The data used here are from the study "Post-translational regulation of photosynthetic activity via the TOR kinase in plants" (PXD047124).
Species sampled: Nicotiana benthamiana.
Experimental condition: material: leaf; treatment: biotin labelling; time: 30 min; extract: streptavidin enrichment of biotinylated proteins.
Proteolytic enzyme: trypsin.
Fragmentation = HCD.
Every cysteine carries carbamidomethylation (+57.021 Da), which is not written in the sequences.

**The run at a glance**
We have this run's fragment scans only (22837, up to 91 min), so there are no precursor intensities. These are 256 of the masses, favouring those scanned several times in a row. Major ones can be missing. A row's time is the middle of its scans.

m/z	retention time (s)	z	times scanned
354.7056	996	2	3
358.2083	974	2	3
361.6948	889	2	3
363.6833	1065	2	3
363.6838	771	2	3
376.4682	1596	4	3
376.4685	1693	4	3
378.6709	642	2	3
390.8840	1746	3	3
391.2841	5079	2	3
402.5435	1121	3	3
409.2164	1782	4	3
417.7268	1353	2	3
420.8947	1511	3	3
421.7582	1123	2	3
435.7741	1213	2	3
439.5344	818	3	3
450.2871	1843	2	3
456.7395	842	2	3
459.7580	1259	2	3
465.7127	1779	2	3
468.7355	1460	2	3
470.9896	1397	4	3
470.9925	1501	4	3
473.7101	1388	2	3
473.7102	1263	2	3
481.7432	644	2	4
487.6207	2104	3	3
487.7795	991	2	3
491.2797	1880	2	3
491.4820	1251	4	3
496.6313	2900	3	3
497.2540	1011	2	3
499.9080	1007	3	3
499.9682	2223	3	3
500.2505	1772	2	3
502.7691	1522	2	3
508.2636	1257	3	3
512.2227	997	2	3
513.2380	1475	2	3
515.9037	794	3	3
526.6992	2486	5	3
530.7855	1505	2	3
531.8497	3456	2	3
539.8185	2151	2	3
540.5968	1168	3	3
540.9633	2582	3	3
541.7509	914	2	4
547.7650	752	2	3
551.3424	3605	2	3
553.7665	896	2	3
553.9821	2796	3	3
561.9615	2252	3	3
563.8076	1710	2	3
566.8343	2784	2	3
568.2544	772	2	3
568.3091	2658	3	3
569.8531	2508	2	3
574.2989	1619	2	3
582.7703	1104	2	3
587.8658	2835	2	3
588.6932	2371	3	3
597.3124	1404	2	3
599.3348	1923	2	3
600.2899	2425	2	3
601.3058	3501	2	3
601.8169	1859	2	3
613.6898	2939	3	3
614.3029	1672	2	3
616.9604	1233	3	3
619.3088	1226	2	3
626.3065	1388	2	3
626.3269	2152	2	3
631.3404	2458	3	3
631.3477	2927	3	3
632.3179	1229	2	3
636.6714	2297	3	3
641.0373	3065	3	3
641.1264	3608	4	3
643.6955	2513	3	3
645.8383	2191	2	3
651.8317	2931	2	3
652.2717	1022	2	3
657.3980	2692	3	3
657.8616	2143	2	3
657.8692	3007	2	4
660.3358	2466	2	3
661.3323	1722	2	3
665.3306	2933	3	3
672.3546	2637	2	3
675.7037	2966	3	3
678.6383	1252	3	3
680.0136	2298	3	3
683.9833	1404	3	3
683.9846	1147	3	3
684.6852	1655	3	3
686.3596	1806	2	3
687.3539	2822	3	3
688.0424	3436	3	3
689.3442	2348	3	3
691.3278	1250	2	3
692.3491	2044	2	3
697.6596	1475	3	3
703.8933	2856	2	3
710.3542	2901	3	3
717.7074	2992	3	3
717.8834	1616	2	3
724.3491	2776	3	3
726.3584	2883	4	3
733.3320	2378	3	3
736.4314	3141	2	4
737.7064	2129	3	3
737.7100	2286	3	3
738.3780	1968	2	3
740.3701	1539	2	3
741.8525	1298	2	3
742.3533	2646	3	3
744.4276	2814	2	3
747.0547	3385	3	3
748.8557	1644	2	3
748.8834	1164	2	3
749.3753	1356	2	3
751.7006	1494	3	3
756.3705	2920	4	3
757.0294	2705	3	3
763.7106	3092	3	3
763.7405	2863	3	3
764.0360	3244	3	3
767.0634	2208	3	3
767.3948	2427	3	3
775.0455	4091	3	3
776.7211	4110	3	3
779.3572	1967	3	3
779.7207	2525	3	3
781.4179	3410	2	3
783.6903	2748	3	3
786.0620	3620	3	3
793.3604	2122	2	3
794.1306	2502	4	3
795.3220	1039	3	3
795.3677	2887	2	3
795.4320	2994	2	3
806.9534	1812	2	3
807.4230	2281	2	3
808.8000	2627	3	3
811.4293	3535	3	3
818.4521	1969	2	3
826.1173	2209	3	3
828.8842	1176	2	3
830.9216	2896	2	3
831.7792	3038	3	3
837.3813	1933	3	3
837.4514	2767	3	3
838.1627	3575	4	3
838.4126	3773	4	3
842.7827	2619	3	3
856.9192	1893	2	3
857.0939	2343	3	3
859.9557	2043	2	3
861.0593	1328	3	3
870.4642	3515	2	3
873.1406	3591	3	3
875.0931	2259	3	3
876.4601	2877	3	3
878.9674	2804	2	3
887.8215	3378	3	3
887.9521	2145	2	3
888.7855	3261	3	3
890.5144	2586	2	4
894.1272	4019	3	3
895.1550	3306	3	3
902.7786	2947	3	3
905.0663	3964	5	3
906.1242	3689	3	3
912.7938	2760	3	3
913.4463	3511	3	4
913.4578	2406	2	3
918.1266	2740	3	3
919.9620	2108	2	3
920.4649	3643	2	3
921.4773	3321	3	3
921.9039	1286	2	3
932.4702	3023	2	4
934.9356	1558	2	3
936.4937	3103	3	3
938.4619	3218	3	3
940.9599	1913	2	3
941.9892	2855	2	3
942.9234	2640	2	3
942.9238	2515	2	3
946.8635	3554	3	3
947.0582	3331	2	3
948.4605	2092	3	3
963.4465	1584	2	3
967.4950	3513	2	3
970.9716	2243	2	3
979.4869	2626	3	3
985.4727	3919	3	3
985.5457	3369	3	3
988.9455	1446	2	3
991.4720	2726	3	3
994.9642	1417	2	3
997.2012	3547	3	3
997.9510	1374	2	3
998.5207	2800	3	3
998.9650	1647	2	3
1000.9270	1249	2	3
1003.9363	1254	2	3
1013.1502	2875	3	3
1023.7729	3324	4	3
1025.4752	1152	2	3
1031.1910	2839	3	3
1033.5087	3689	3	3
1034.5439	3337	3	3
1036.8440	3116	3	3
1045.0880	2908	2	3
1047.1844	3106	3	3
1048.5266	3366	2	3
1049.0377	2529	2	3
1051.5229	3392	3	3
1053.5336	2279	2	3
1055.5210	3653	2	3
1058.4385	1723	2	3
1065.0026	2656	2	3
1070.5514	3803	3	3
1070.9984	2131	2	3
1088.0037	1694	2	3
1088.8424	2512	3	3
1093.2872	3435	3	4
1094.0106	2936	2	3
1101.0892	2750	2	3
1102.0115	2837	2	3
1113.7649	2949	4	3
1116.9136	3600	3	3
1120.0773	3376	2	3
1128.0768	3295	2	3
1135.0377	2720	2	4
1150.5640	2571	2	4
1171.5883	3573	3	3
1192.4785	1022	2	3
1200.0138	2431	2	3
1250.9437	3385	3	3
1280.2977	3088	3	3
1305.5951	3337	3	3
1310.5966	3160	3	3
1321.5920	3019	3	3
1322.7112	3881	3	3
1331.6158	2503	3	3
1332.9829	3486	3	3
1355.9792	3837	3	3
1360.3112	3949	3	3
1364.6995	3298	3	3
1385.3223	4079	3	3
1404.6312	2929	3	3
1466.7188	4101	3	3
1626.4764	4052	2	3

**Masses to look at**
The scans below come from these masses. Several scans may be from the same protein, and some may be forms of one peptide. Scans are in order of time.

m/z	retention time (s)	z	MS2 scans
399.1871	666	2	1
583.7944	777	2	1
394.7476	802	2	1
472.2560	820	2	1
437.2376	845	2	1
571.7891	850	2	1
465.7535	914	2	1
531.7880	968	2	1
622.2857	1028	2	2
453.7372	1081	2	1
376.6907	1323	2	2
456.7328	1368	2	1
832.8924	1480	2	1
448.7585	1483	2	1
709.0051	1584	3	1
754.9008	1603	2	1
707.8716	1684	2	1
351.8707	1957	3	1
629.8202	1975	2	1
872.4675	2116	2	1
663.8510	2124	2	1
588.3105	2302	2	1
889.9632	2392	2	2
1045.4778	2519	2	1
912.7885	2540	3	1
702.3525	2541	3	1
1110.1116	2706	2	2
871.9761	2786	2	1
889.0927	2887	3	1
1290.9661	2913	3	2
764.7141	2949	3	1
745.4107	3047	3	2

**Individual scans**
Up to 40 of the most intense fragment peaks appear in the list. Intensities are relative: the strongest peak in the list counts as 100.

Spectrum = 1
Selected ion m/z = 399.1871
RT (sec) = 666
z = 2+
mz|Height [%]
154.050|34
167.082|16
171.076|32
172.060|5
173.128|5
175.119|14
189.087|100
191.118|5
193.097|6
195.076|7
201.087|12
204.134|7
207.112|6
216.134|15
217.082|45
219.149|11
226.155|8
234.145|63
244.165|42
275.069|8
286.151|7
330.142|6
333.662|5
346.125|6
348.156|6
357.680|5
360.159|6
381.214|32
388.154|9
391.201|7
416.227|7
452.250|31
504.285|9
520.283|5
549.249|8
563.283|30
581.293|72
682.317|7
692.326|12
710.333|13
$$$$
Best candidate: SEEAFSK 99%
From: glutamate-1-semialdehyde 2,1-aminomutase (LOC104237424, A0A1U7XTS3, Nicotiana sylvestris)
Peak identities:
| m/z | ion |
|---|---|
| 189.087 | a2+ |
| 201.087 | int EA |
| 216.134 | y2-H2O+ |
| 217.082 | b2+ |
| 234.145 | y2+ |
| 330.142 | int EAF-H2O |
| 346.125 | b3+ |
| 348.156 | int EAF |
| 381.214 | y3+ |
| 452.250 | y4+ |
| 563.283 | y5-H2O+ |
| 581.293 | y5+ |
| 692.326 | y6-H2O+ |
| 710.333 | y6+ |

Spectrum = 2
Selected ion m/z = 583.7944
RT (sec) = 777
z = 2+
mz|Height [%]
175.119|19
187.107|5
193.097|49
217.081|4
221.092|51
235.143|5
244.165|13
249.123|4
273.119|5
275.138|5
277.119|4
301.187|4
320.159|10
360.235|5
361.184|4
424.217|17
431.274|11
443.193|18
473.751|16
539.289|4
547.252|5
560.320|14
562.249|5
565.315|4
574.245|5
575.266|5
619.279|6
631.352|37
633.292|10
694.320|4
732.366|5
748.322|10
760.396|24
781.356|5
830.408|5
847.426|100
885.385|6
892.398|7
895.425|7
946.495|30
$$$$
Best candidate: GYVSEAEAGKR 99%
From: NADPH-protochlorophyllide oxidoreductase (LOC104243880, A0A1U7YF67, Nicotiana sylvestris)
Peak identities:
| m/z | ion |
|---|---|
| 175.119 | y1+ |
| 187.107 | int VS |
| 193.097 | a2+ |
| 217.081 | int SE |
| 221.092 | b2+ |
| 320.159 | b3+ |
| 360.235 | y3+ |
| 424.217 | y8++ |
| 431.274 | y4+ |
| 473.751 | y9++ |
| 560.320 | y5+ |
| 631.352 | y6+ |
| 760.396 | y7+ |
| 830.408 | y8-NH3+ |
| 847.426 | y8+ |
| 946.495 | y9+ |

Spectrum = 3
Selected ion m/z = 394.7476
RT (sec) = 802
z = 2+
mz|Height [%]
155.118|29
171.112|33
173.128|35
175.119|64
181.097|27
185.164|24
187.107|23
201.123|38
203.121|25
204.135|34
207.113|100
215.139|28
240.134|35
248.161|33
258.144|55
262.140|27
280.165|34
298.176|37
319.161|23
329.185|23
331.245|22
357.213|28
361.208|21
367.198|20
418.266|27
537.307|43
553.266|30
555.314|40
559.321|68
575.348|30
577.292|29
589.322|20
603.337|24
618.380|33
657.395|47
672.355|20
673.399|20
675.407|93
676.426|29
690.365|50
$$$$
Best candidate: IGTVAVTK 98%
From: Outer envelope pore protein 16, chloroplastic isoform X1 (LOC107832217, A0A1S4DQ11, Nicotiana tabacum)
Peak identities:
| m/z | ion |
|---|---|
| 171.112 | b2+ |
| 201.123 | y4-NH3++ |
| 240.134 | int GTV-H2O |
| 248.161 | y2+ |
| 258.144 | int GTV |
| 418.266 | y4+ |
| 618.380 | y6+ |
| 657.395 | y7-H2O+ |
| 675.407 | y7+ |

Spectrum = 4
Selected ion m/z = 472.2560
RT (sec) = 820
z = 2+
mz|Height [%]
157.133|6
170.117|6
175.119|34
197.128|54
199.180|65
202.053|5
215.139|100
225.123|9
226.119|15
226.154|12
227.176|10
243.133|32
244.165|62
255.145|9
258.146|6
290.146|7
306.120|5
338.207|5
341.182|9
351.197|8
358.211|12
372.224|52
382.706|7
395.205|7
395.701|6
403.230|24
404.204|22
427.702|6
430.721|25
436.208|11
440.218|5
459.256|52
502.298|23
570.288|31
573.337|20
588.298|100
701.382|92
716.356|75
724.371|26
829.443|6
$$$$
Best candidate: EIIETNPK 90%
From: Coatomer subunit beta (LOC107792487, A0A1S4A0V0, Nicotiana tabacum)
Peak identities:
| m/z | ion |
|---|---|
| 199.180 | int II-CO |
| 215.139 | a2+ |
| 225.123 | b2-H2O+ |
| 226.154 | y2-H2O+ |
| 227.176 | int II |
| 243.133 | b2+ |
| 244.165 | y2+ |
| 338.207 | b3-H2O+ |
| 341.182 | y3-NH3+ |
| 351.197 | y6++ |
| 358.211 | y3+ |
| 459.256 | y4+ |
| 570.288 | y5-H2O+ |
| 588.298 | y5+ |
| 701.382 | y6+ |

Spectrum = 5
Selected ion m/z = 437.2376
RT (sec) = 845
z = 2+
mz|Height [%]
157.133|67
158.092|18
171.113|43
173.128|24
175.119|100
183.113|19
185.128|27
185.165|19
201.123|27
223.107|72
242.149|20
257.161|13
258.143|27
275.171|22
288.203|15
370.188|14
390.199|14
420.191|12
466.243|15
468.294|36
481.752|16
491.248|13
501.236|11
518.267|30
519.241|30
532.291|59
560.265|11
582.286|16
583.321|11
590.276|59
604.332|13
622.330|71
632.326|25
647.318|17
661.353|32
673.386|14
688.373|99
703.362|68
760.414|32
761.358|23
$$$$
Best candidate: GILAEDQK 99%
From: G-type lectin S-receptor-like serine/threonine-protein kinase LECRK3 (LOC107773857, A0AC58SUY4, Nicotiana tabacum)
Peak identities:
| m/z | ion |
|---|---|
| 171.113 | b2+ |
| 257.161 | y2-H2O+ |
| 258.143 | y2-NH3+ |
| 275.171 | y2+ |
| 390.199 | y3+ |
| 519.241 | y4+ |
| 590.276 | y5+ |
| 703.362 | y6+ |

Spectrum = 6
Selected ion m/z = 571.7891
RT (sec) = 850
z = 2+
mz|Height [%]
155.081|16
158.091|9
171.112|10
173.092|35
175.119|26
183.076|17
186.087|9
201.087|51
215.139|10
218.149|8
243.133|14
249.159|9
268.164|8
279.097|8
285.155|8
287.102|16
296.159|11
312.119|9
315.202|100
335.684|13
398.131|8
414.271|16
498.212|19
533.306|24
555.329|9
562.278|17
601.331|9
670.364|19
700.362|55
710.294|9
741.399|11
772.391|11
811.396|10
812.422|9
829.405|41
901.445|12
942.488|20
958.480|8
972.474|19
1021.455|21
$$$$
Best candidate: EALEGNDVPAK 99%
From: Coatomer subunit beta (LOC107792487, A0A1S4A0V0, Nicotiana tabacum)
Peak identities:
| m/z | ion |
|---|---|
| 173.092 | a2+ |
| 183.076 | b2-H2O+ |
| 201.087 | b2+ |
| 215.139 | int LE-CO |
| 218.149 | y2+ |
| 243.133 | int LE |
| 268.164 | int VPA |
| 296.159 | b3-H2O+ |
| 315.202 | y3+ |
| 414.271 | y4+ |
| 700.362 | y7+ |
| 811.396 | y8-H2O+ |
| 829.405 | y8+ |
| 942.488 | y9+ |

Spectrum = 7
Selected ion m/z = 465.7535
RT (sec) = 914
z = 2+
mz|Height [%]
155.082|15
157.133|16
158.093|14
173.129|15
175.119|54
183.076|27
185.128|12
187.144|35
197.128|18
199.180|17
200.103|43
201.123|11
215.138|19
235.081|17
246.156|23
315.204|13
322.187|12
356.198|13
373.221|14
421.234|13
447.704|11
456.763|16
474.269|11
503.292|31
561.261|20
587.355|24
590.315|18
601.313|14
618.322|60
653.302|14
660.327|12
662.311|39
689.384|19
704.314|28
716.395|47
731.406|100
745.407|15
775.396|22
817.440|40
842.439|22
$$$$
Best candidate: AQVENLTR 90%
From: Uncharacterized protein LOC104218296 (LOC104218296, A0A1U7VXE9, Nicotiana sylvestris)
Peak identities:
| m/z | ion |
|---|---|
| 158.093 | y1-NH3+ |
| 175.119 | y1+ |
| 183.076 | b2-NH3+ |
| 200.103 | b2+ |
| 421.234 | y7-H2O++ |
| 503.292 | y4+ |
| 731.406 | y6+ |
| 842.439 | y7-NH3+ |

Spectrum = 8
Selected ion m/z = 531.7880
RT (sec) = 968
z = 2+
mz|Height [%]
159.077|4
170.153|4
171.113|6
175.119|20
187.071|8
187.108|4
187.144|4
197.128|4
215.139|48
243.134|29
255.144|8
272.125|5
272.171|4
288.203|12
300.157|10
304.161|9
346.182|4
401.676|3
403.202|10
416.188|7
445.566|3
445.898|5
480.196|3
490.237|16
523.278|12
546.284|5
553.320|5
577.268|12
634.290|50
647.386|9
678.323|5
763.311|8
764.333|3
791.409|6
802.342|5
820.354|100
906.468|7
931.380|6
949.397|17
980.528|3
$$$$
Best candidate: RSGDVYIPR 99%
From: V-type proton ATPase catalytic subunit A (LOC104219046, A0A1U7W155, Nicotiana sylvestris)
Peak identities:
| m/z | ion |
|---|---|
| 175.119 | y1+ |
| 255.144 | y2-NH3+ |
| 272.171 | y2+ |
| 416.188 | b4+ |
| 523.278 | parent-NH3++ |
| 647.386 | y5+ |
| 678.323 | b6+ |
| 791.409 | b7+ |
| 906.468 | y8+ |

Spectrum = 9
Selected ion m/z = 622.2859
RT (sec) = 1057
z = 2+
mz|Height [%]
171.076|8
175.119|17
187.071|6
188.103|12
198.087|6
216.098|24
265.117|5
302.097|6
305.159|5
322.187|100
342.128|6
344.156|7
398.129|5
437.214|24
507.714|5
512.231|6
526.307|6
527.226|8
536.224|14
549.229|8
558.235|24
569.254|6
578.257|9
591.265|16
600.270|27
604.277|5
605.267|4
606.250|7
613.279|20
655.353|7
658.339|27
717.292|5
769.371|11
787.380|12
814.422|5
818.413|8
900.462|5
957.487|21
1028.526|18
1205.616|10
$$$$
Best candidate: [Gln->pyro-Glu]-QQGEYETIHR 90%
From: Uncharacterized protein LOC104219832 isoform X2 (LOC104219832, A0A1U7VR46, Nicotiana sylvestris)
Peak identities:
| m/z | ion |
|---|---|
| 175.119 | y1+ |
| 526.307 | y4+ |
| 613.279 | parent-H2O++ |
| 655.353 | y5+ |
| 818.413 | y6+ |
Further peaks fit a co-eluting peptide: NTAGIEPEDVAK (2+), giving b2+ 216.098, b4+ 344.156, y6+ 658.339, y7+ 787.380, y8+ 900.462, y9+ 957.487, y10+ 1028.526

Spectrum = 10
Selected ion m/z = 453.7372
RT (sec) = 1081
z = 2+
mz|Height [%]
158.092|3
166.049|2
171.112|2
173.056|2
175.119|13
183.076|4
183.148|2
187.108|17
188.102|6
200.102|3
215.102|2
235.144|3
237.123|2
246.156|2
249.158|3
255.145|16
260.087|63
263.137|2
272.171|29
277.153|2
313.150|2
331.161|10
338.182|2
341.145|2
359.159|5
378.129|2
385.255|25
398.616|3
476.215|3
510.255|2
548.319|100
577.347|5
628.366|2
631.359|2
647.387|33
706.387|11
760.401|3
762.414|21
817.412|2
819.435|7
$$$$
Relative to scan 8, this peptide measures about 156.10 Da lighter. The peaks in common include that scan's y1+, y2+ and y5+. Shifted by that mass: scan 8's b4+ to 260.087 (b3+ here).
Best candidate: SGDVYIPR 99%
From: V-type proton ATPase catalytic subunit A (LOC104219046, A0A1U7W155, Nicotiana sylvestris)
Peak identities:
| m/z | ion |
|---|---|
| 158.092 | y1-NH3+ |
| 173.056 | int GD |
| 175.119 | y1+ |
| 187.108 | int DV-CO |
| 215.102 | int DV |
| 235.144 | int VY-CO |
| 249.158 | int YI-CO |
| 255.145 | y2-NH3+ |
| 260.087 | b3+ |
| 263.137 | int VY |
| 272.171 | y2+ |
| 277.153 | int YI |
| 331.161 | a4+ |
| 341.145 | b4-H2O+ |
| 359.159 | b4+ |
| 385.255 | y3+ |
| 548.319 | y4+ |
| 647.387 | y5+ |
| 762.414 | y6+ |
| 819.435 | y7+ |

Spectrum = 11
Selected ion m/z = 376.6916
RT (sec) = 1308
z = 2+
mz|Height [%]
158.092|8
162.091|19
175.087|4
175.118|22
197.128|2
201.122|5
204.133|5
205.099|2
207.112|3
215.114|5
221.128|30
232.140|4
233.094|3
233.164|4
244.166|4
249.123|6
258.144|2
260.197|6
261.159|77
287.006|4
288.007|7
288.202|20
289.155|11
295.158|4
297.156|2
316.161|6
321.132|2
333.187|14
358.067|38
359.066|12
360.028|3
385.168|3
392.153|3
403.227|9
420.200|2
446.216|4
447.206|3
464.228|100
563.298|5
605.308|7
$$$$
Best candidate: no peptide assigned

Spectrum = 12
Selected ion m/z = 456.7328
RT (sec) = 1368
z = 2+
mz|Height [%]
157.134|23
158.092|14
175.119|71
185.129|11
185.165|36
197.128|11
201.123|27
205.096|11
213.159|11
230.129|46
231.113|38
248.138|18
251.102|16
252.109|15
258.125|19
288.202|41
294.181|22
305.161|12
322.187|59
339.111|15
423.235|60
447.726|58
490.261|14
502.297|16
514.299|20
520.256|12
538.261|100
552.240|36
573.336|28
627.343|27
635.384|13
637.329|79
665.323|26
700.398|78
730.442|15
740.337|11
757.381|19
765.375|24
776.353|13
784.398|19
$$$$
Best candidate: QFVDTFR 99%
From: NADPH-protochlorophyllide oxidoreductase (LOC104243880, A0A1U7YF67, Nicotiana sylvestris)
Peak identities:
| m/z | ion |
|---|---|
| 158.092 | y1-NH3+ |
| 175.119 | y1+ |
| 248.138 | a2+ |
| 258.125 | b2-H2O+ |
| 305.161 | y2-NH3+ |
| 322.187 | y2+ |
| 423.235 | y3+ |
| 447.726 | parent-H2O++ |
| 520.256 | y4-H2O+ |
| 538.261 | y4+ |
| 637.329 | y5+ |
| 784.398 | y6+ |

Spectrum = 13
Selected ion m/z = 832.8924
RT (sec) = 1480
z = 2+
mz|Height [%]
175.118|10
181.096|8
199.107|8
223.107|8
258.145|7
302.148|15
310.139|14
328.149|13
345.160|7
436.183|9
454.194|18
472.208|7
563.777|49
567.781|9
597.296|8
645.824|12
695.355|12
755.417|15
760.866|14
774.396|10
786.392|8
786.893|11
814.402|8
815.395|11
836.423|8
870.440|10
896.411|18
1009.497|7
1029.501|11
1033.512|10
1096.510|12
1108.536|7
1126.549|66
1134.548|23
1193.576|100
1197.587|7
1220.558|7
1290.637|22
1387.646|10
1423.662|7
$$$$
Best candidate: GSPTEPSLSYDDQIR 99%
From: Metal-nicotianamine transporter YSL7 (LOC107825845, A0A1S4D4A4, Nicotiana tabacum)
Peak identities:
| m/z | ion |
|---|---|
| 175.118 | y1+ |
| 310.139 | int PTE-H2O |
| 328.149 | int PTE |
| 454.194 | b5-H2O+ |
| 472.208 | b5+ |
| 597.296 | y10++ |
| 760.866 | y13++ |
| 896.411 | y7+ |
| 1009.497 | y8+ |
| 1096.510 | y9+ |
| 1193.576 | y10+ |
| 1423.662 | y12+ |

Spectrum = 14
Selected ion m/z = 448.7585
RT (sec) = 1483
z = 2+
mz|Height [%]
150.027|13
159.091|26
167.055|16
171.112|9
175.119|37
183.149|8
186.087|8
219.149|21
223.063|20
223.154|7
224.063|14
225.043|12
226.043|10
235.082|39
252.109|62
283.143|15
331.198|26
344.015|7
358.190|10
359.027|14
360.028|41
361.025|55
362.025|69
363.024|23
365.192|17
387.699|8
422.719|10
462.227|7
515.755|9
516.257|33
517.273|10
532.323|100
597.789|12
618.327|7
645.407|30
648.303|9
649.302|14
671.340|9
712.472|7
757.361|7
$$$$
Best candidate: not identified

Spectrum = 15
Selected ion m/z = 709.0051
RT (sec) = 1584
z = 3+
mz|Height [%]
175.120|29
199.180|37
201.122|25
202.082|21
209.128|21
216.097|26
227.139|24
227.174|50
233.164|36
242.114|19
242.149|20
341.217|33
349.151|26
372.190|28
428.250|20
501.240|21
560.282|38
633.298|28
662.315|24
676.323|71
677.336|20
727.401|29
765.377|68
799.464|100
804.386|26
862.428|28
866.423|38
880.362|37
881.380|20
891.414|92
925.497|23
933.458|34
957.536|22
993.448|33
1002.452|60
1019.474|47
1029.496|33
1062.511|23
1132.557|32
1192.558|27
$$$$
Best candidate: AAANTYCQLLQSQSDNNVK 90%
From: Coatomer subunit beta (LOC107792487, A0A1S4A0V0, Nicotiana tabacum)
Peak identities:
| m/z | ion |
|---|---|
| 501.240 | y9-H2O++ |
| 676.323 | y6+ |
| 804.386 | y7+ |
| 880.362 | b8+ |
| 891.414 | y8+ |
| 993.448 | b9+ |
| 1002.452 | y9-NH3+ |
| 1019.474 | y9+ |
| 1132.557 | y10+ |

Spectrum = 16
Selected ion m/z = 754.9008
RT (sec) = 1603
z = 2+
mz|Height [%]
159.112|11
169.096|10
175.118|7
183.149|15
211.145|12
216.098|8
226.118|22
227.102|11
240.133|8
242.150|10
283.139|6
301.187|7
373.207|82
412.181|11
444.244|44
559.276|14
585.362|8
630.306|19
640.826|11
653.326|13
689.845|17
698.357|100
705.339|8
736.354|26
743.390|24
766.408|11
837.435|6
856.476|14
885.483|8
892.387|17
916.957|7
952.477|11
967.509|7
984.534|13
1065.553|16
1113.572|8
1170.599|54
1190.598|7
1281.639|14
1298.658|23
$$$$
Best candidate: LPQGEQLLADAPEK 99%
From: a variant or close relative of Coatomer subunit beta (LOC107792487, A0A1S4A0V0, Nicotiana tabacum)
Peak identities:
| m/z | ion |
|---|---|
| 169.096 | int AP |
| 183.149 | a2+ |
| 211.145 | b2+ |
| 226.118 | int PQ |
| 227.102 | int PE |
| 242.150 | int QL |
| 283.139 | int PQG |
| 373.207 | y3+ |
| 412.181 | int PQGE |
| 444.244 | y4+ |
| 559.276 | y5+ |
| 630.306 | y6+ |
| 640.826 | y12-H2O++ |
| 653.326 | b6+ |
| 689.845 | y13-NH3++ |
| 698.357 | y13++ |
| 743.390 | y7+ |
| 766.408 | b7+ |
| 856.476 | y8+ |
| 967.509 | y9-NH3+ |
| 984.534 | y9+ |
| 1065.553 | b10+ |
| 1113.572 | y10+ |
| 1170.599 | y11+ |
| 1281.639 | y12-NH3+ |
| 1298.658 | y12+ |

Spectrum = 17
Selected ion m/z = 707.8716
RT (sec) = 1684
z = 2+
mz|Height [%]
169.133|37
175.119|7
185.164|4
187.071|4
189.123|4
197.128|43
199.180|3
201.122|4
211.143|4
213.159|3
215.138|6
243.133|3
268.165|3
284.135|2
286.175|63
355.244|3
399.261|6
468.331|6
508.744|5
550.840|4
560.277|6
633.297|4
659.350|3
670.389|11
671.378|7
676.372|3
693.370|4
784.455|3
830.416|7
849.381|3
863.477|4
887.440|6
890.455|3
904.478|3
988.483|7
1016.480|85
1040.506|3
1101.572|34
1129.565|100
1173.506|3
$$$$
Best candidate: RVVISDCGELPVA 99%
From: Peptidyl-prolyl cis-trans isomerase (LOC107802154, A0A1S4AWT3, Nicotiana tabacum)
Peak identities:
| m/z | ion |
|---|---|
| 169.133 | int PV-CO |
| 185.164 | int VI-CO |
| 187.071 | int GE |
| 189.123 | y2+ |
| 197.128 | int PV |
| 201.122 | int IS |
| 211.143 | int LP |
| 213.159 | int VI |
| 215.138 | int EL-CO |
| 243.133 | int EL |
| 268.165 | y3-H2O+ |
| 286.175 | y3+ |
| 355.244 | b3+ |
| 399.261 | y4+ |
| 468.331 | b4+ |
| 508.744 | b9++ |
| 670.389 | b6+ |
| 830.416 | b7+ |
| 887.440 | b8+ |
| 988.483 | a9+ |
| 1016.480 | b9+ |
| 1101.572 | a10+ |
| 1129.565 | b10+ |

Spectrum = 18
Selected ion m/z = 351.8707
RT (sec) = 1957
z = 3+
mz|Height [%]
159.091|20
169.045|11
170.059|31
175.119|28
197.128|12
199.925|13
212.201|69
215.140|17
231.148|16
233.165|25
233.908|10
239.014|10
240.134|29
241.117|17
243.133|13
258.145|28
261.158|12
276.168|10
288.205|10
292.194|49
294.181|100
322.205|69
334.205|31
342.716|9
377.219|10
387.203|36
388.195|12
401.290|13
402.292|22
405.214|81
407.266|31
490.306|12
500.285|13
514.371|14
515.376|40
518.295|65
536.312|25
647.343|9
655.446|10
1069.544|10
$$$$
Best candidate: KEFIEIFK 70%; else KEFLEIFK 30%
Leucine and isoleucine cannot be told apart here.
From: glutathione transferase (LOC104225861, A0A1U7WP67, Nicotiana sylvestris)
Peak identities under the best match:
| m/z | ion |
|---|---|
| 215.140 | int IE-CO |
| 233.165 | int FI-CO |
| 240.134 | b2-H2O+ |
| 241.117 | b2-NH3+ |
| 243.133 | int IE |
| 258.145 | b2+ |
| 261.158 | int FI |
| 276.168 | y2-H2O+ |
| 294.181 | y2+ |
| 377.219 | a3+ |
| 387.203 | b3-H2O+ |
| 405.214 | b3+ |
| 407.266 | y3+ |
| 490.306 | a4+ |
| 500.285 | b4-H2O+ |
| 518.295 | b4+ |
| 536.312 | y4+ |
| 647.343 | b5+ |

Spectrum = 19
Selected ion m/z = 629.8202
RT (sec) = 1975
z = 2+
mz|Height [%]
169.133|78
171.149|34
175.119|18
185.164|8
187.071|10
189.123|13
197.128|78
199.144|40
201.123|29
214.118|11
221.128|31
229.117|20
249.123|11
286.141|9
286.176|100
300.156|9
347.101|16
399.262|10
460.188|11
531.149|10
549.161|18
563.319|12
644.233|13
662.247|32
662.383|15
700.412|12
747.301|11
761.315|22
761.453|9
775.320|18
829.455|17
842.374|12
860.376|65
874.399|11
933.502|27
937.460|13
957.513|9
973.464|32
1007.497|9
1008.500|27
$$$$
Against scan 17, the neutral mass is about 156.10 Da lighter. The peaks in common include that scan's y2+ and y3+. Moved by the same mass: scan 17's b3+ to 199.144 (b2+ here), b9+ to 860.376 (b8+ here), b10+ to 973.464 (b9+ here).
Best candidate: VVISDCGELPVA 90%
From: Peptidyl-prolyl cis-trans isomerase (LOC107802154, A0A1S4AWT3, Nicotiana tabacum)
Peak identities:
| m/z | ion |
|---|---|
| 171.149 | a2+ |
| 189.123 | y2+ |
| 199.144 | b2+ |
| 286.176 | y3+ |
| 300.156 | int GEL |
| 347.101 | int CGE |
| 399.262 | b4+ |
| 460.188 | int CGEL |
| 842.374 | b8-H2O+ |
| 860.376 | b8+ |
| 973.464 | b9+ |

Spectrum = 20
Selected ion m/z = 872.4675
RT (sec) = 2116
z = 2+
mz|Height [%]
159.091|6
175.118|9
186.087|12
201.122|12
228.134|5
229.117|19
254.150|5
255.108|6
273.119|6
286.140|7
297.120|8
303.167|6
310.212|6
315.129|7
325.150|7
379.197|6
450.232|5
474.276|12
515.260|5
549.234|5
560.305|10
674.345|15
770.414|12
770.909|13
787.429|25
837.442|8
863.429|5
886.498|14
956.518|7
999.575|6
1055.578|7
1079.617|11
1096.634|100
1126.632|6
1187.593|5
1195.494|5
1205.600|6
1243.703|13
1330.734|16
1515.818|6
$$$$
Best candidate: VEGQSFPLVLNGQDLK 99%
From: Puromycin-sensitive aminopeptidase (LOC104234223, A0A1U7X8T4, Nicotiana sylvestris)
Peak identities:
| m/z | ion |
|---|---|
| 186.087 | int GQ |
| 201.122 | a2+ |
| 228.134 | int LN |
| 229.117 | b2+ |
| 255.108 | int GQS-H2O |
| 273.119 | int GQS |
| 286.140 | b3+ |
| 297.120 | int EGQ-H2O |
| 310.212 | int PLV |
| 315.129 | int EGQ |
| 560.305 | y5+ |
| 674.345 | y6+ |
| 787.429 | y7+ |
| 886.498 | y8+ |
| 999.575 | y9+ |
| 1079.617 | y10-NH3+ |
| 1096.634 | y10+ |
| 1243.703 | y11+ |
| 1330.734 | y12+ |
| 1515.818 | y14+ |

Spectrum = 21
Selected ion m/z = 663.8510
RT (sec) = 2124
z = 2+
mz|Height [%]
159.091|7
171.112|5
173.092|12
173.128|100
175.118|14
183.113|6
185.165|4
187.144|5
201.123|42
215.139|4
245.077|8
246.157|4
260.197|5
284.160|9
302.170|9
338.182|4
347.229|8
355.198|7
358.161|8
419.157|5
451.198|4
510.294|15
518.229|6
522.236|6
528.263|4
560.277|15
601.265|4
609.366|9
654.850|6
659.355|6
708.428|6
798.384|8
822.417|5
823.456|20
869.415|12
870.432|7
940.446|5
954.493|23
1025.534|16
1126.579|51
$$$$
Best candidate: TVTAMDVVYSLK 99%
From: a variant or close relative of Histone H4 (LOC104249611, A0A1U7Z0C3, Nicotiana sylvestris)
Peak identities:
| m/z | ion |
|---|---|
| 173.092 | int TA |
| 173.128 | a2+ |
| 183.113 | b2-H2O+ |
| 201.123 | b2+ |
| 260.197 | y2+ |
| 284.160 | b3-H2O+ |
| 302.170 | b3+ |
| 347.229 | y3+ |
| 355.198 | b4-H2O+ |
| 419.157 | int TAMD |
| 510.294 | y4+ |
| 601.265 | b6-H2O+ |
| 609.366 | y5+ |
| 654.850 | parent-H2O++ |
| 708.428 | y6+ |
| 823.456 | y7+ |
| 954.493 | y8+ |
| 1025.534 | y9+ |
| 1126.579 | y10+ |

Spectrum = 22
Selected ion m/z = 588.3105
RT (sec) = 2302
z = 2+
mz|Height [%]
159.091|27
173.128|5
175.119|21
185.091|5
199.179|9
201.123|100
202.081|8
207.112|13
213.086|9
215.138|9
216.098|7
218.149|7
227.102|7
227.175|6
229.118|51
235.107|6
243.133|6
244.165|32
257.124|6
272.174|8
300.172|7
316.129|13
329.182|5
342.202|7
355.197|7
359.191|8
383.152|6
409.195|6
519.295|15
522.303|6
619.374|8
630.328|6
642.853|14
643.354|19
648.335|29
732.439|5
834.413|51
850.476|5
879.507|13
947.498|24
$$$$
Best candidate: DILWEFQPK 99%
From: V-type proton ATPase catalytic subunit A (LOC104219046, A0A1U7W155, Nicotiana sylvestris)
Peak identities:
| m/z | ion |
|---|---|
| 159.091 | imm W |
| 199.179 | int IL-CO |
| 201.123 | a2+ |
| 227.175 | int IL |
| 229.118 | b2+ |
| 244.165 | y2+ |
| 272.174 | int LW-CO |
| 300.172 | int LW |
| 316.129 | int WE |
| 342.202 | b3+ |
| 355.197 | y3-NH3+ |
| 409.195 | y6-NH3++ |
| 519.295 | y4+ |
| 630.328 | y5-H2O+ |
| 648.335 | y5+ |
| 834.413 | y6+ |
| 947.498 | y7+ |

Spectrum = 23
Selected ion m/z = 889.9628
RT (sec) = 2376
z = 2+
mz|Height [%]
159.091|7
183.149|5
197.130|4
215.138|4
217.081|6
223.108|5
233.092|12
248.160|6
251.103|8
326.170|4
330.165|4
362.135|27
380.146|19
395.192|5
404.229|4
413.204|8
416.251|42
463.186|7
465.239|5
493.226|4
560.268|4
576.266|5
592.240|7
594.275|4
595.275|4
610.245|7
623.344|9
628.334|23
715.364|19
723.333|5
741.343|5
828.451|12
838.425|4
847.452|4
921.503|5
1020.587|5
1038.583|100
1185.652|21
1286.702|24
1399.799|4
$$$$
Best candidate: YSEITFPILSPDPATK 99%
From: Cytochrome f (petA, Q3C1I8, Nicotiana sylvestris)
Peak identities:
| m/z | ion |
|---|---|
| 197.130 | int IT-H2O |
| 215.138 | int IT |
| 217.081 | int SE |
| 223.108 | a2+ |
| 233.092 | b2-H2O+ |
| 248.160 | y2+ |
| 251.103 | b2+ |
| 330.165 | int SEI |
| 362.135 | b3-H2O+ |
| 380.146 | b3+ |
| 413.204 | int LSPD |
| 416.251 | y4+ |
| 493.226 | b4+ |
| 576.266 | b5-H2O+ |
| 594.275 | b5+ |
| 623.344 | int PILSPD |
| 628.334 | y6+ |
| 715.364 | y7+ |
| 723.333 | b6-H2O+ |
| 741.343 | b6+ |
| 828.451 | y8+ |
| 1020.587 | y10-H2O+ |
| 1038.583 | y10+ |
| 1185.652 | y11+ |
| 1286.702 | y12+ |
| 1399.799 | y13+ |

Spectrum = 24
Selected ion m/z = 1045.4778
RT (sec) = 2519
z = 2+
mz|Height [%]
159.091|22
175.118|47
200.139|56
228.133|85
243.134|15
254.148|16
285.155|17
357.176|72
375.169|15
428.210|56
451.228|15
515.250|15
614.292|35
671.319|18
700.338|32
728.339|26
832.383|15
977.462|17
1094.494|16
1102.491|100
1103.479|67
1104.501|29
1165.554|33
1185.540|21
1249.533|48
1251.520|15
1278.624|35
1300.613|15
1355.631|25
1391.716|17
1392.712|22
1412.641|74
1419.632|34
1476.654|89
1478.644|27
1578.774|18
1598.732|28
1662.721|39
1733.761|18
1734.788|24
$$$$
Best candidate: NLEAWGGLM[Oxidation]GPGYNYFER 99%
From: Uncharacterized protein LOC104246289 (LOC104246289, A0A1U7YB80, Nicotiana sylvestris)
Peak identities:
| m/z | ion |
|---|---|
| 159.091 | imm W |
| 175.118 | y1+ |
| 200.139 | a2+ |
| 228.133 | b2+ |
| 243.134 | int LE |
| 357.176 | b3+ |
| 375.169 | int GGLM[Oxidation] |
| 428.210 | b4+ |
| 451.228 | y3+ |
| 614.292 | b5+ |
| 671.319 | b6+ |
| 700.338 | a7+ |
| 728.339 | b7+ |
| 1102.491 | y9+ |
| 1249.533 | y10+ |
| 1355.631 | y12-CH4SO+ |
| 1419.632 | y12+ |
| 1476.654 | b14+ |
| 1598.732 | y14-CH4SO+ |
| 1662.721 | y14+ |
| 1733.761 | y15+ |

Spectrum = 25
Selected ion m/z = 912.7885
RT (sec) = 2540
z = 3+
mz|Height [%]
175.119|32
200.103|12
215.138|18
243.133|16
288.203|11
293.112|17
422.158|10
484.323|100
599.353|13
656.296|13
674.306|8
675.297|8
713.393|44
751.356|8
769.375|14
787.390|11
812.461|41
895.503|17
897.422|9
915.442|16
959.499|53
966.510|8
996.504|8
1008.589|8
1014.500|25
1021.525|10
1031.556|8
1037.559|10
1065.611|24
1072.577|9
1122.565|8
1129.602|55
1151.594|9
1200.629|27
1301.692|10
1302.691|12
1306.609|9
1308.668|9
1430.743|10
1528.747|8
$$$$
Best candidate: LEGDSATIQVYEETAGLM[Oxidation]VNDPVLR 99%
From: V-type proton ATPase catalytic subunit A (LOC104219046, A0A1U7W155, Nicotiana sylvestris)
Peak identities:
| m/z | ion |
|---|---|
| 175.119 | y1+ |
| 215.138 | a2+ |
| 243.133 | b2+ |
| 288.203 | y2+ |
| 293.112 | int YE |
| 422.158 | int YEE |
| 484.323 | y4+ |
| 599.353 | y5+ |
| 656.296 | b7-H2O+ |
| 674.306 | b7+ |
| 713.393 | y6+ |
| 769.375 | b8-H2O+ |
| 787.390 | b8+ |
| 812.461 | y7+ |
| 895.503 | y8-CH4SO+ |
| 897.422 | b9-H2O+ |
| 915.442 | b9+ |
| 959.499 | y8+ |
| 996.504 | b10-H2O+ |
| 1008.589 | y9-CH4SO+ |
| 1014.500 | b10+ |
| 1065.611 | y10-CH4SO+ |
| 1072.577 | y9+ |
| 1129.602 | y10+ |
| 1200.629 | y11+ |
| 1301.692 | y12+ |
| 1302.691 | y12+ isotope |
| 1306.609 | b12+ |
| 1430.743 | y13+ |

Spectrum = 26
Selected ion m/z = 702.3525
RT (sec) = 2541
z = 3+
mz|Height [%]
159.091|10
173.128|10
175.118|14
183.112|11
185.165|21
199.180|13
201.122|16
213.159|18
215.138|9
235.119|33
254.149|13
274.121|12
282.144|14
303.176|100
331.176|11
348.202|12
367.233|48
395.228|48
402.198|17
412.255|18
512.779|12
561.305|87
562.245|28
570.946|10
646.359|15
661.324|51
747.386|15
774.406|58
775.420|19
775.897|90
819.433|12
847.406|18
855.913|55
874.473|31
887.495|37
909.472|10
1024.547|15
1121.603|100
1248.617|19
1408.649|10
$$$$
Best candidate: [Gln->pyro-Glu]-QGLLCGSDGLPHLIVSGDQR 99%
From: Photosystem I reaction center subunit III (LOC104229855, A0A1U7WUA1, Nicotiana sylvestris)
Peak identities:
| m/z | ion |
|---|---|
| 175.118 | y1+ |
| 185.165 | int IV-CO |
| 213.159 | int IV |
| 235.119 | int PH |
| 254.149 | a3+ |
| 274.121 | int LC |
| 282.144 | b3+ |
| 303.176 | y2+ |
| 348.202 | int LPH |
| 367.233 | a4+ |
| 395.228 | b4+ |
| 512.779 | y9++ |
| 561.305 | y10++ |
| 646.359 | y12++ |
| 661.324 | y6+ |
| 747.386 | y14++ |
| 774.406 | y7+ |
| 775.897 | y15++ |
| 847.406 | y16-NH3++ |
| 855.913 | y16++ |
| 887.495 | y8+ |
| 1024.547 | y9+ |
| 1121.603 | y10+ |

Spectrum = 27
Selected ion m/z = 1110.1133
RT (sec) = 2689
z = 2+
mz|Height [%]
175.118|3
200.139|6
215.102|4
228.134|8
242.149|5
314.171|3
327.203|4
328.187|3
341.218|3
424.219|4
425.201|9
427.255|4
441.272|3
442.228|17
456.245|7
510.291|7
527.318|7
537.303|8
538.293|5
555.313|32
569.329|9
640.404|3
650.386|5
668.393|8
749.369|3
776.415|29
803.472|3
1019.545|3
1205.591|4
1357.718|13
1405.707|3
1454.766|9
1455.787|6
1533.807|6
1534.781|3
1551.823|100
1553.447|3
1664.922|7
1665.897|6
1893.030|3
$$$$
Best candidate: QVVDIIPPGPELLVSEGESIK 90%
From: Cytochrome f (petA, Q3C1I8, Nicotiana sylvestris)
Peak identities:
| m/z | ion |
|---|---|
| 200.139 | a2+ |
| 215.102 | int VD |
| 228.134 | b2+ |
| 314.171 | int VVD |
| 327.203 | b3+ |
| 328.187 | int VDI |
| 424.219 | b4-H2O+ |
| 425.201 | b4-NH3+ |
| 427.255 | int VVDI |
| 441.272 | int VDII |
| 442.228 | b4+ |
| 527.318 | a5+ |
| 537.303 | b5-H2O+ |
| 538.293 | b5-NH3+ |
| 555.313 | b5+ |
| 640.404 | a6+ |
| 650.386 | b6-H2O+ |
| 668.393 | b6+ |
| 749.369 | y7+ |
| 776.415 | y15++ |
| 1357.718 | y13+ |
| 1454.766 | y14+ |
| 1533.807 | y15-H2O+ |
| 1534.781 | y15-NH3+ |
| 1551.823 | y15+ |
| 1664.922 | y16+ |
| 1893.030 | y18+ |

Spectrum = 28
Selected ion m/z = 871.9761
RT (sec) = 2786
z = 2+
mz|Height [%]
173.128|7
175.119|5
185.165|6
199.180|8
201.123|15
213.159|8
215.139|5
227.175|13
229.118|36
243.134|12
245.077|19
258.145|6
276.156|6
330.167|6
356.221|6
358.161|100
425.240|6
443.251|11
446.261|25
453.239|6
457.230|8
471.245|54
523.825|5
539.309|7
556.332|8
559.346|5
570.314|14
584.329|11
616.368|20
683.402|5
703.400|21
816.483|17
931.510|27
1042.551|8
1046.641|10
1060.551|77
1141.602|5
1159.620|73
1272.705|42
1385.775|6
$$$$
Best candidate: IDELLVEDLSGLGLEK 75%
Peak identities:
| m/z | ion |
|---|---|
| 185.165 | int LV-CO |
| 199.180 | int LL-CO |
| 201.123 | a2+ |
| 213.159 | int LV |
| 215.139 | int EL-CO |
| 227.175 | int LL |
| 229.118 | b2+ |
| 243.134 | int EL |
| 245.077 | int DE |
| 258.145 | y2-H2O+ |
| 276.156 | y2+ |
| 330.167 | a3+ |
| 356.221 | int ELL |
| 358.161 | b3+ |
| 443.251 | a4+ |
| 446.261 | y4+ |
| 453.239 | b4-H2O+ |
| 457.230 | int LVED |
| 471.245 | b4+ |
| 556.332 | a5+ |
| 559.346 | y5+ |
| 584.329 | b5+ |
| 616.368 | y6+ |
| 683.402 | b6+ |
| 703.400 | y7+ |
| 816.483 | y8+ |
| 931.510 | y9+ |
| 1042.551 | y10-H2O+ |
| 1060.551 | y10+ |
| 1141.602 | y11-H2O+ |
| 1159.620 | y11+ |
| 1272.705 | y12+ |

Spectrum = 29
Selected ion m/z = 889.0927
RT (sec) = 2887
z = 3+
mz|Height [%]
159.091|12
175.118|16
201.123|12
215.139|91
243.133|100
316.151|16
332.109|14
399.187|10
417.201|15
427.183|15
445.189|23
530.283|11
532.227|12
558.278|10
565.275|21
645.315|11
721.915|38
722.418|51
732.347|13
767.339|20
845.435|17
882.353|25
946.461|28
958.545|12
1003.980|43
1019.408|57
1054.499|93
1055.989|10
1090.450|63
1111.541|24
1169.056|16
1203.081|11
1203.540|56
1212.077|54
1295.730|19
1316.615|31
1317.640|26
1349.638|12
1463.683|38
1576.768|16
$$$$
Best candidate: LESDLTDSDLLFLLAHDSDEFNR 99%
From: Puromycin-sensitive aminopeptidase (LOC104234223, A0A1U7X8T4, Nicotiana sylvestris)
Peak identities:
| m/z | ion |
|---|---|
| 175.118 | y1+ |
| 215.139 | a2+ |
| 243.133 | b2+ |
| 316.151 | int SDL |
| 332.109 | int ESD |
| 427.183 | b4-H2O+ |
| 445.189 | b4+ |
| 530.283 | a5+ |
| 558.278 | b5+ |
| 565.275 | y4+ |
| 732.347 | y12++ |
| 767.339 | y6+ |
| 845.435 | y14++ |
| 882.353 | y7+ |
| 946.461 | y16++ |
| 1003.980 | y17++ |
| 1019.408 | y8+ |
| 1054.499 | y18++ |
| 1090.450 | y9+ |
| 1203.081 | y21-H2O++ |
| 1203.540 | y10+ |
| 1212.077 | y21++ |
| 1316.615 | y11+ |
| 1349.638 | b12+ |
| 1463.683 | y12+ |
| 1576.768 | y13+ |

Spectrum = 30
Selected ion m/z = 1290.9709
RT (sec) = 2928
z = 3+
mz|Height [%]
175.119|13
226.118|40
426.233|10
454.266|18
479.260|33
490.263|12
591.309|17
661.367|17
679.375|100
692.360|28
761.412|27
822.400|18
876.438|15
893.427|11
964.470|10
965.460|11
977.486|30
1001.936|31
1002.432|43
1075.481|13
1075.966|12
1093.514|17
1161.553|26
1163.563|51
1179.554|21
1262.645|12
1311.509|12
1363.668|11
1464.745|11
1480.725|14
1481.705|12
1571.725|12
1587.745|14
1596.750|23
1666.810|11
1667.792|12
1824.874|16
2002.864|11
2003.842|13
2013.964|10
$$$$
Best candidate: no peptide assigned

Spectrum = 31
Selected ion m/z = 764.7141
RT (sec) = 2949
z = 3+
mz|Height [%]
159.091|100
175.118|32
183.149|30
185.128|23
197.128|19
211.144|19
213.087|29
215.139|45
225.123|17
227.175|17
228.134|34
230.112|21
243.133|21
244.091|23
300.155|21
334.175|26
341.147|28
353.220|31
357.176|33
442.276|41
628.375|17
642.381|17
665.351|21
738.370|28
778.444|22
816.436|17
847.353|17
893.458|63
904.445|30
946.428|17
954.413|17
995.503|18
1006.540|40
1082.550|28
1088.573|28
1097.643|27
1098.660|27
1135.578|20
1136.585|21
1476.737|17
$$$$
Best candidate: LNELAGFAPDQEIDLFEEIK via the M+1 peak 65%; else LNELAGFAPDQ[Deamidated]EIDLFEEIK 20%
A deamidated peptide is hard to tell from a heavier isotope of the unmodified one.
From: ubiquitinyl hydrolase 1 (LOC104246813, A0A1U7YGD6, Nicotiana sylvestris)
Peak identities under the best match:
| m/z | ion |
|---|---|
| 228.134 | b2+ |
| 341.147 | int PDQ |
| 357.176 | b3+ |
| 665.351 | y5+ |
| 738.370 | y12++ |
| 778.444 | y6+ |
| 816.436 | b8+ |
| 893.458 | y7+ |
| 1006.540 | y8+ |
| 1135.578 | y9+ |
| 1136.585 | y9+ isotope |

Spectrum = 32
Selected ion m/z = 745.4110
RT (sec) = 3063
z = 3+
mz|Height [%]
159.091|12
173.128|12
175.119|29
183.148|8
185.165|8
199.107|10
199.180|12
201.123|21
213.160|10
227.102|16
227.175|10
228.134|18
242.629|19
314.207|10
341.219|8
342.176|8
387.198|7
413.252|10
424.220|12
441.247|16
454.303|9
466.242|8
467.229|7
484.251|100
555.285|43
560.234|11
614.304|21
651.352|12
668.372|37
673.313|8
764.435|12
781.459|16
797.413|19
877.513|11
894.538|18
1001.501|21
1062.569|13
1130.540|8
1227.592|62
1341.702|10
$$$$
Best candidate: GGLNVGAVLILPEGFELAPPDR 99%
From: Cytochrome f (petA, Q3C1I8, Nicotiana sylvestris)
Peak identities:
| m/z | ion |
|---|---|
| 175.119 | y1+ |
| 185.165 | int VL-CO |
| 199.107 | int PE-CO |
| 199.180 | int LI-CO |
| 213.160 | int VL |
| 227.102 | int PE |
| 227.175 | int LI |
| 228.134 | b3+ |
| 242.629 | y4++ |
| 341.219 | int GAVL |
| 342.176 | b4+ |
| 387.198 | y3+ |
| 413.252 | a5+ |
| 424.220 | b5-NH3+ |
| 441.247 | b5+ |
| 466.242 | y4-H2O+ |
| 467.229 | y4-NH3+ |
| 484.251 | y4+ |
| 555.285 | y5+ |
| 560.234 | int PEGFE |
| 614.304 | y11++ |
| 668.372 | b8+ |
| 673.313 | int PEGFEL |
| 764.435 | b9-NH3+ |
| 781.459 | b9+ |
| 797.413 | y7+ |
| 877.513 | b10-NH3+ |
| 894.538 | b10+ |
| 1001.501 | y9+ |
| 1130.540 | y10+ |
| 1227.592 | y11+ |

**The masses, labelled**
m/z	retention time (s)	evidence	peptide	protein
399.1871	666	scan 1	SEEAFSK	glutamate-1-semialdehyde 2,1-aminomutase (A0A1U7XTS3)
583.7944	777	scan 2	GYVSEAEAGKR	NADPH-protochlorophyllide oxidoreductase (A0A1U7YF67)
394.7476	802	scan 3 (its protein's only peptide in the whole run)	IGTVAVTK	Outer envelope pore protein 16, chloroplastic isoform X1 (A0A1S4DQ11) (rests on one peptide)
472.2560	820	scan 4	EIIETNPK	Coatomer subunit beta (A0A1S4A0V0)
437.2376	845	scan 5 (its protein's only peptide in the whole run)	GILAEDQK	G-type lectin S-receptor-like serine/threonine-protein kinase LECRK3 (A0AC58SUY4) (rests on one peptide)
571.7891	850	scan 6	EALEGNDVPAK	Coatomer subunit beta (A0A1S4A0V0)
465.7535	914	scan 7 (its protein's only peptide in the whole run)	AQVENLTR	Uncharacterized protein LOC104218296 (A0A1U7VXE9) (rests on one peptide)
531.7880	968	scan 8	RSGDVYIPR	V-type proton ATPase catalytic subunit A (A0A1U7W155)
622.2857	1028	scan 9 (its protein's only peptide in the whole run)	[Gln->pyro-Glu]-QQGEYETIHR	Uncharacterized protein LOC104219832 isoform X2 (A0A1U7VR46) (rests on one peptide)
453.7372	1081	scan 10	SGDVYIPR	V-type proton ATPase catalytic subunit A (A0A1U7W155)
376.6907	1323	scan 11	unlabelled	-
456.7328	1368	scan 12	QFVDTFR	NADPH-protochlorophyllide oxidoreductase (A0A1U7YF67)
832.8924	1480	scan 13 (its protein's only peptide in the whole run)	GSPTEPSLSYDDQIR	Metal-nicotianamine transporter YSL7 (A0A1S4D4A4) (rests on one peptide)
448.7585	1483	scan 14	unlabelled	-
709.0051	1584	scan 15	AAANTYCQLLQSQSDNNVK	Coatomer subunit beta (A0A1S4A0V0)
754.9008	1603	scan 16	LPQGEQLLADAPEK	a variant or close relative of Coatomer subunit beta (A0A1S4A0V0)
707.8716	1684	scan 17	RVVISDCGELPVA	Peptidyl-prolyl cis-trans isomerase (A0A1S4AWT3)
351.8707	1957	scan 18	KEFIEIFK (I or L uncertain)	glutathione transferase (A0A1U7WP67)
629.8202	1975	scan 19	VVISDCGELPVA	Peptidyl-prolyl cis-trans isomerase (A0A1S4AWT3)
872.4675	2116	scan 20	VEGQSFPLVLNGQDLK	Puromycin-sensitive aminopeptidase (A0A1U7X8T4)
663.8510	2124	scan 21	TVTAMDVVYSLK	a variant or close relative of Histone H4 (A0A1U7Z0C3)
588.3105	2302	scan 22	DILWEFQPK	V-type proton ATPase catalytic subunit A (A0A1U7W155)
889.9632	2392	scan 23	YSEITFPILSPDPATK	petA
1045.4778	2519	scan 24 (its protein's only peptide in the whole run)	NLEAWGGLM[Oxidation]GPGYNYFER	Uncharacterized protein LOC104246289 (A0A1U7YB80) (rests on one peptide)
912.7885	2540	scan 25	LEGDSATIQVYEETAGLM[Oxidation]VNDPVLR	V-type proton ATPase catalytic subunit A (A0A1U7W155)
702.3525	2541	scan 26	[Gln->pyro-Glu]-QGLLCGSDGLPHLIVSGDQR	Photosystem I reaction center subunit III (A0A1U7WUA1)
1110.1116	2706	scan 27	QVVDIIPPGPELLVSEGESIK	petA
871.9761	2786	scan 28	IDELLVEDLSGLGLEK (uncertain)	-
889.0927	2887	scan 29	LESDLTDSDLLFLLAHDSDEFNR	Puromycin-sensitive aminopeptidase (A0A1U7X8T4)
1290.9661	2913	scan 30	unlabelled	-
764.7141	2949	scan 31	LNELAGFAPDQEIDLFEEIK via the M+1 peak (uncertain)	ubiquitinyl hydrolase 1 (A0A1U7YGD6)
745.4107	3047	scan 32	GGLNVGAVLILPEGFELAPPDR	petA

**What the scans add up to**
- Scans 2 and 12: 2 peptides of NADPH-protochlorophyllide oxidoreductase (LOC104243880, A0A1U7YF67, Nicotiana sylvestris). These scans cover residues 153-159 and 335-345 of its 399 residues.
- Scans 4, 6, 15 and 16: 4 peptides of Coatomer subunit beta (LOC107792487, A0A1S4A0V0, Nicotiana tabacum) or of its close relatives.
- Scans 8, 10, 22 and 25: 4 peptides of V-type proton ATPase catalytic subunit A (LOC104219046, A0A1U7W155, Nicotiana sylvestris). These scans cover residues 60-84, 115-123 and 133-141 of its 623 residues.
- Scans 17 and 19: 2 peptides of Peptidyl-prolyl cis-trans isomerase (LOC107802154, A0A1S4AWT3, Nicotiana tabacum). These scans cover residues 236-248 of its 248 residues.
- Scans 20 and 29: 2 peptides of Puromycin-sensitive aminopeptidase (LOC104234223, A0A1U7X8T4, Nicotiana sylvestris). These scans cover residues 138-153 and 651-673 of its 979 residues.
- Scans 23, 27 and 32: 3 peptides of Cytochrome f (petA, Q3C1I8, Nicotiana sylvestris). These scans cover residues 102-123, 158-173 and 237-257 of its 320 residues.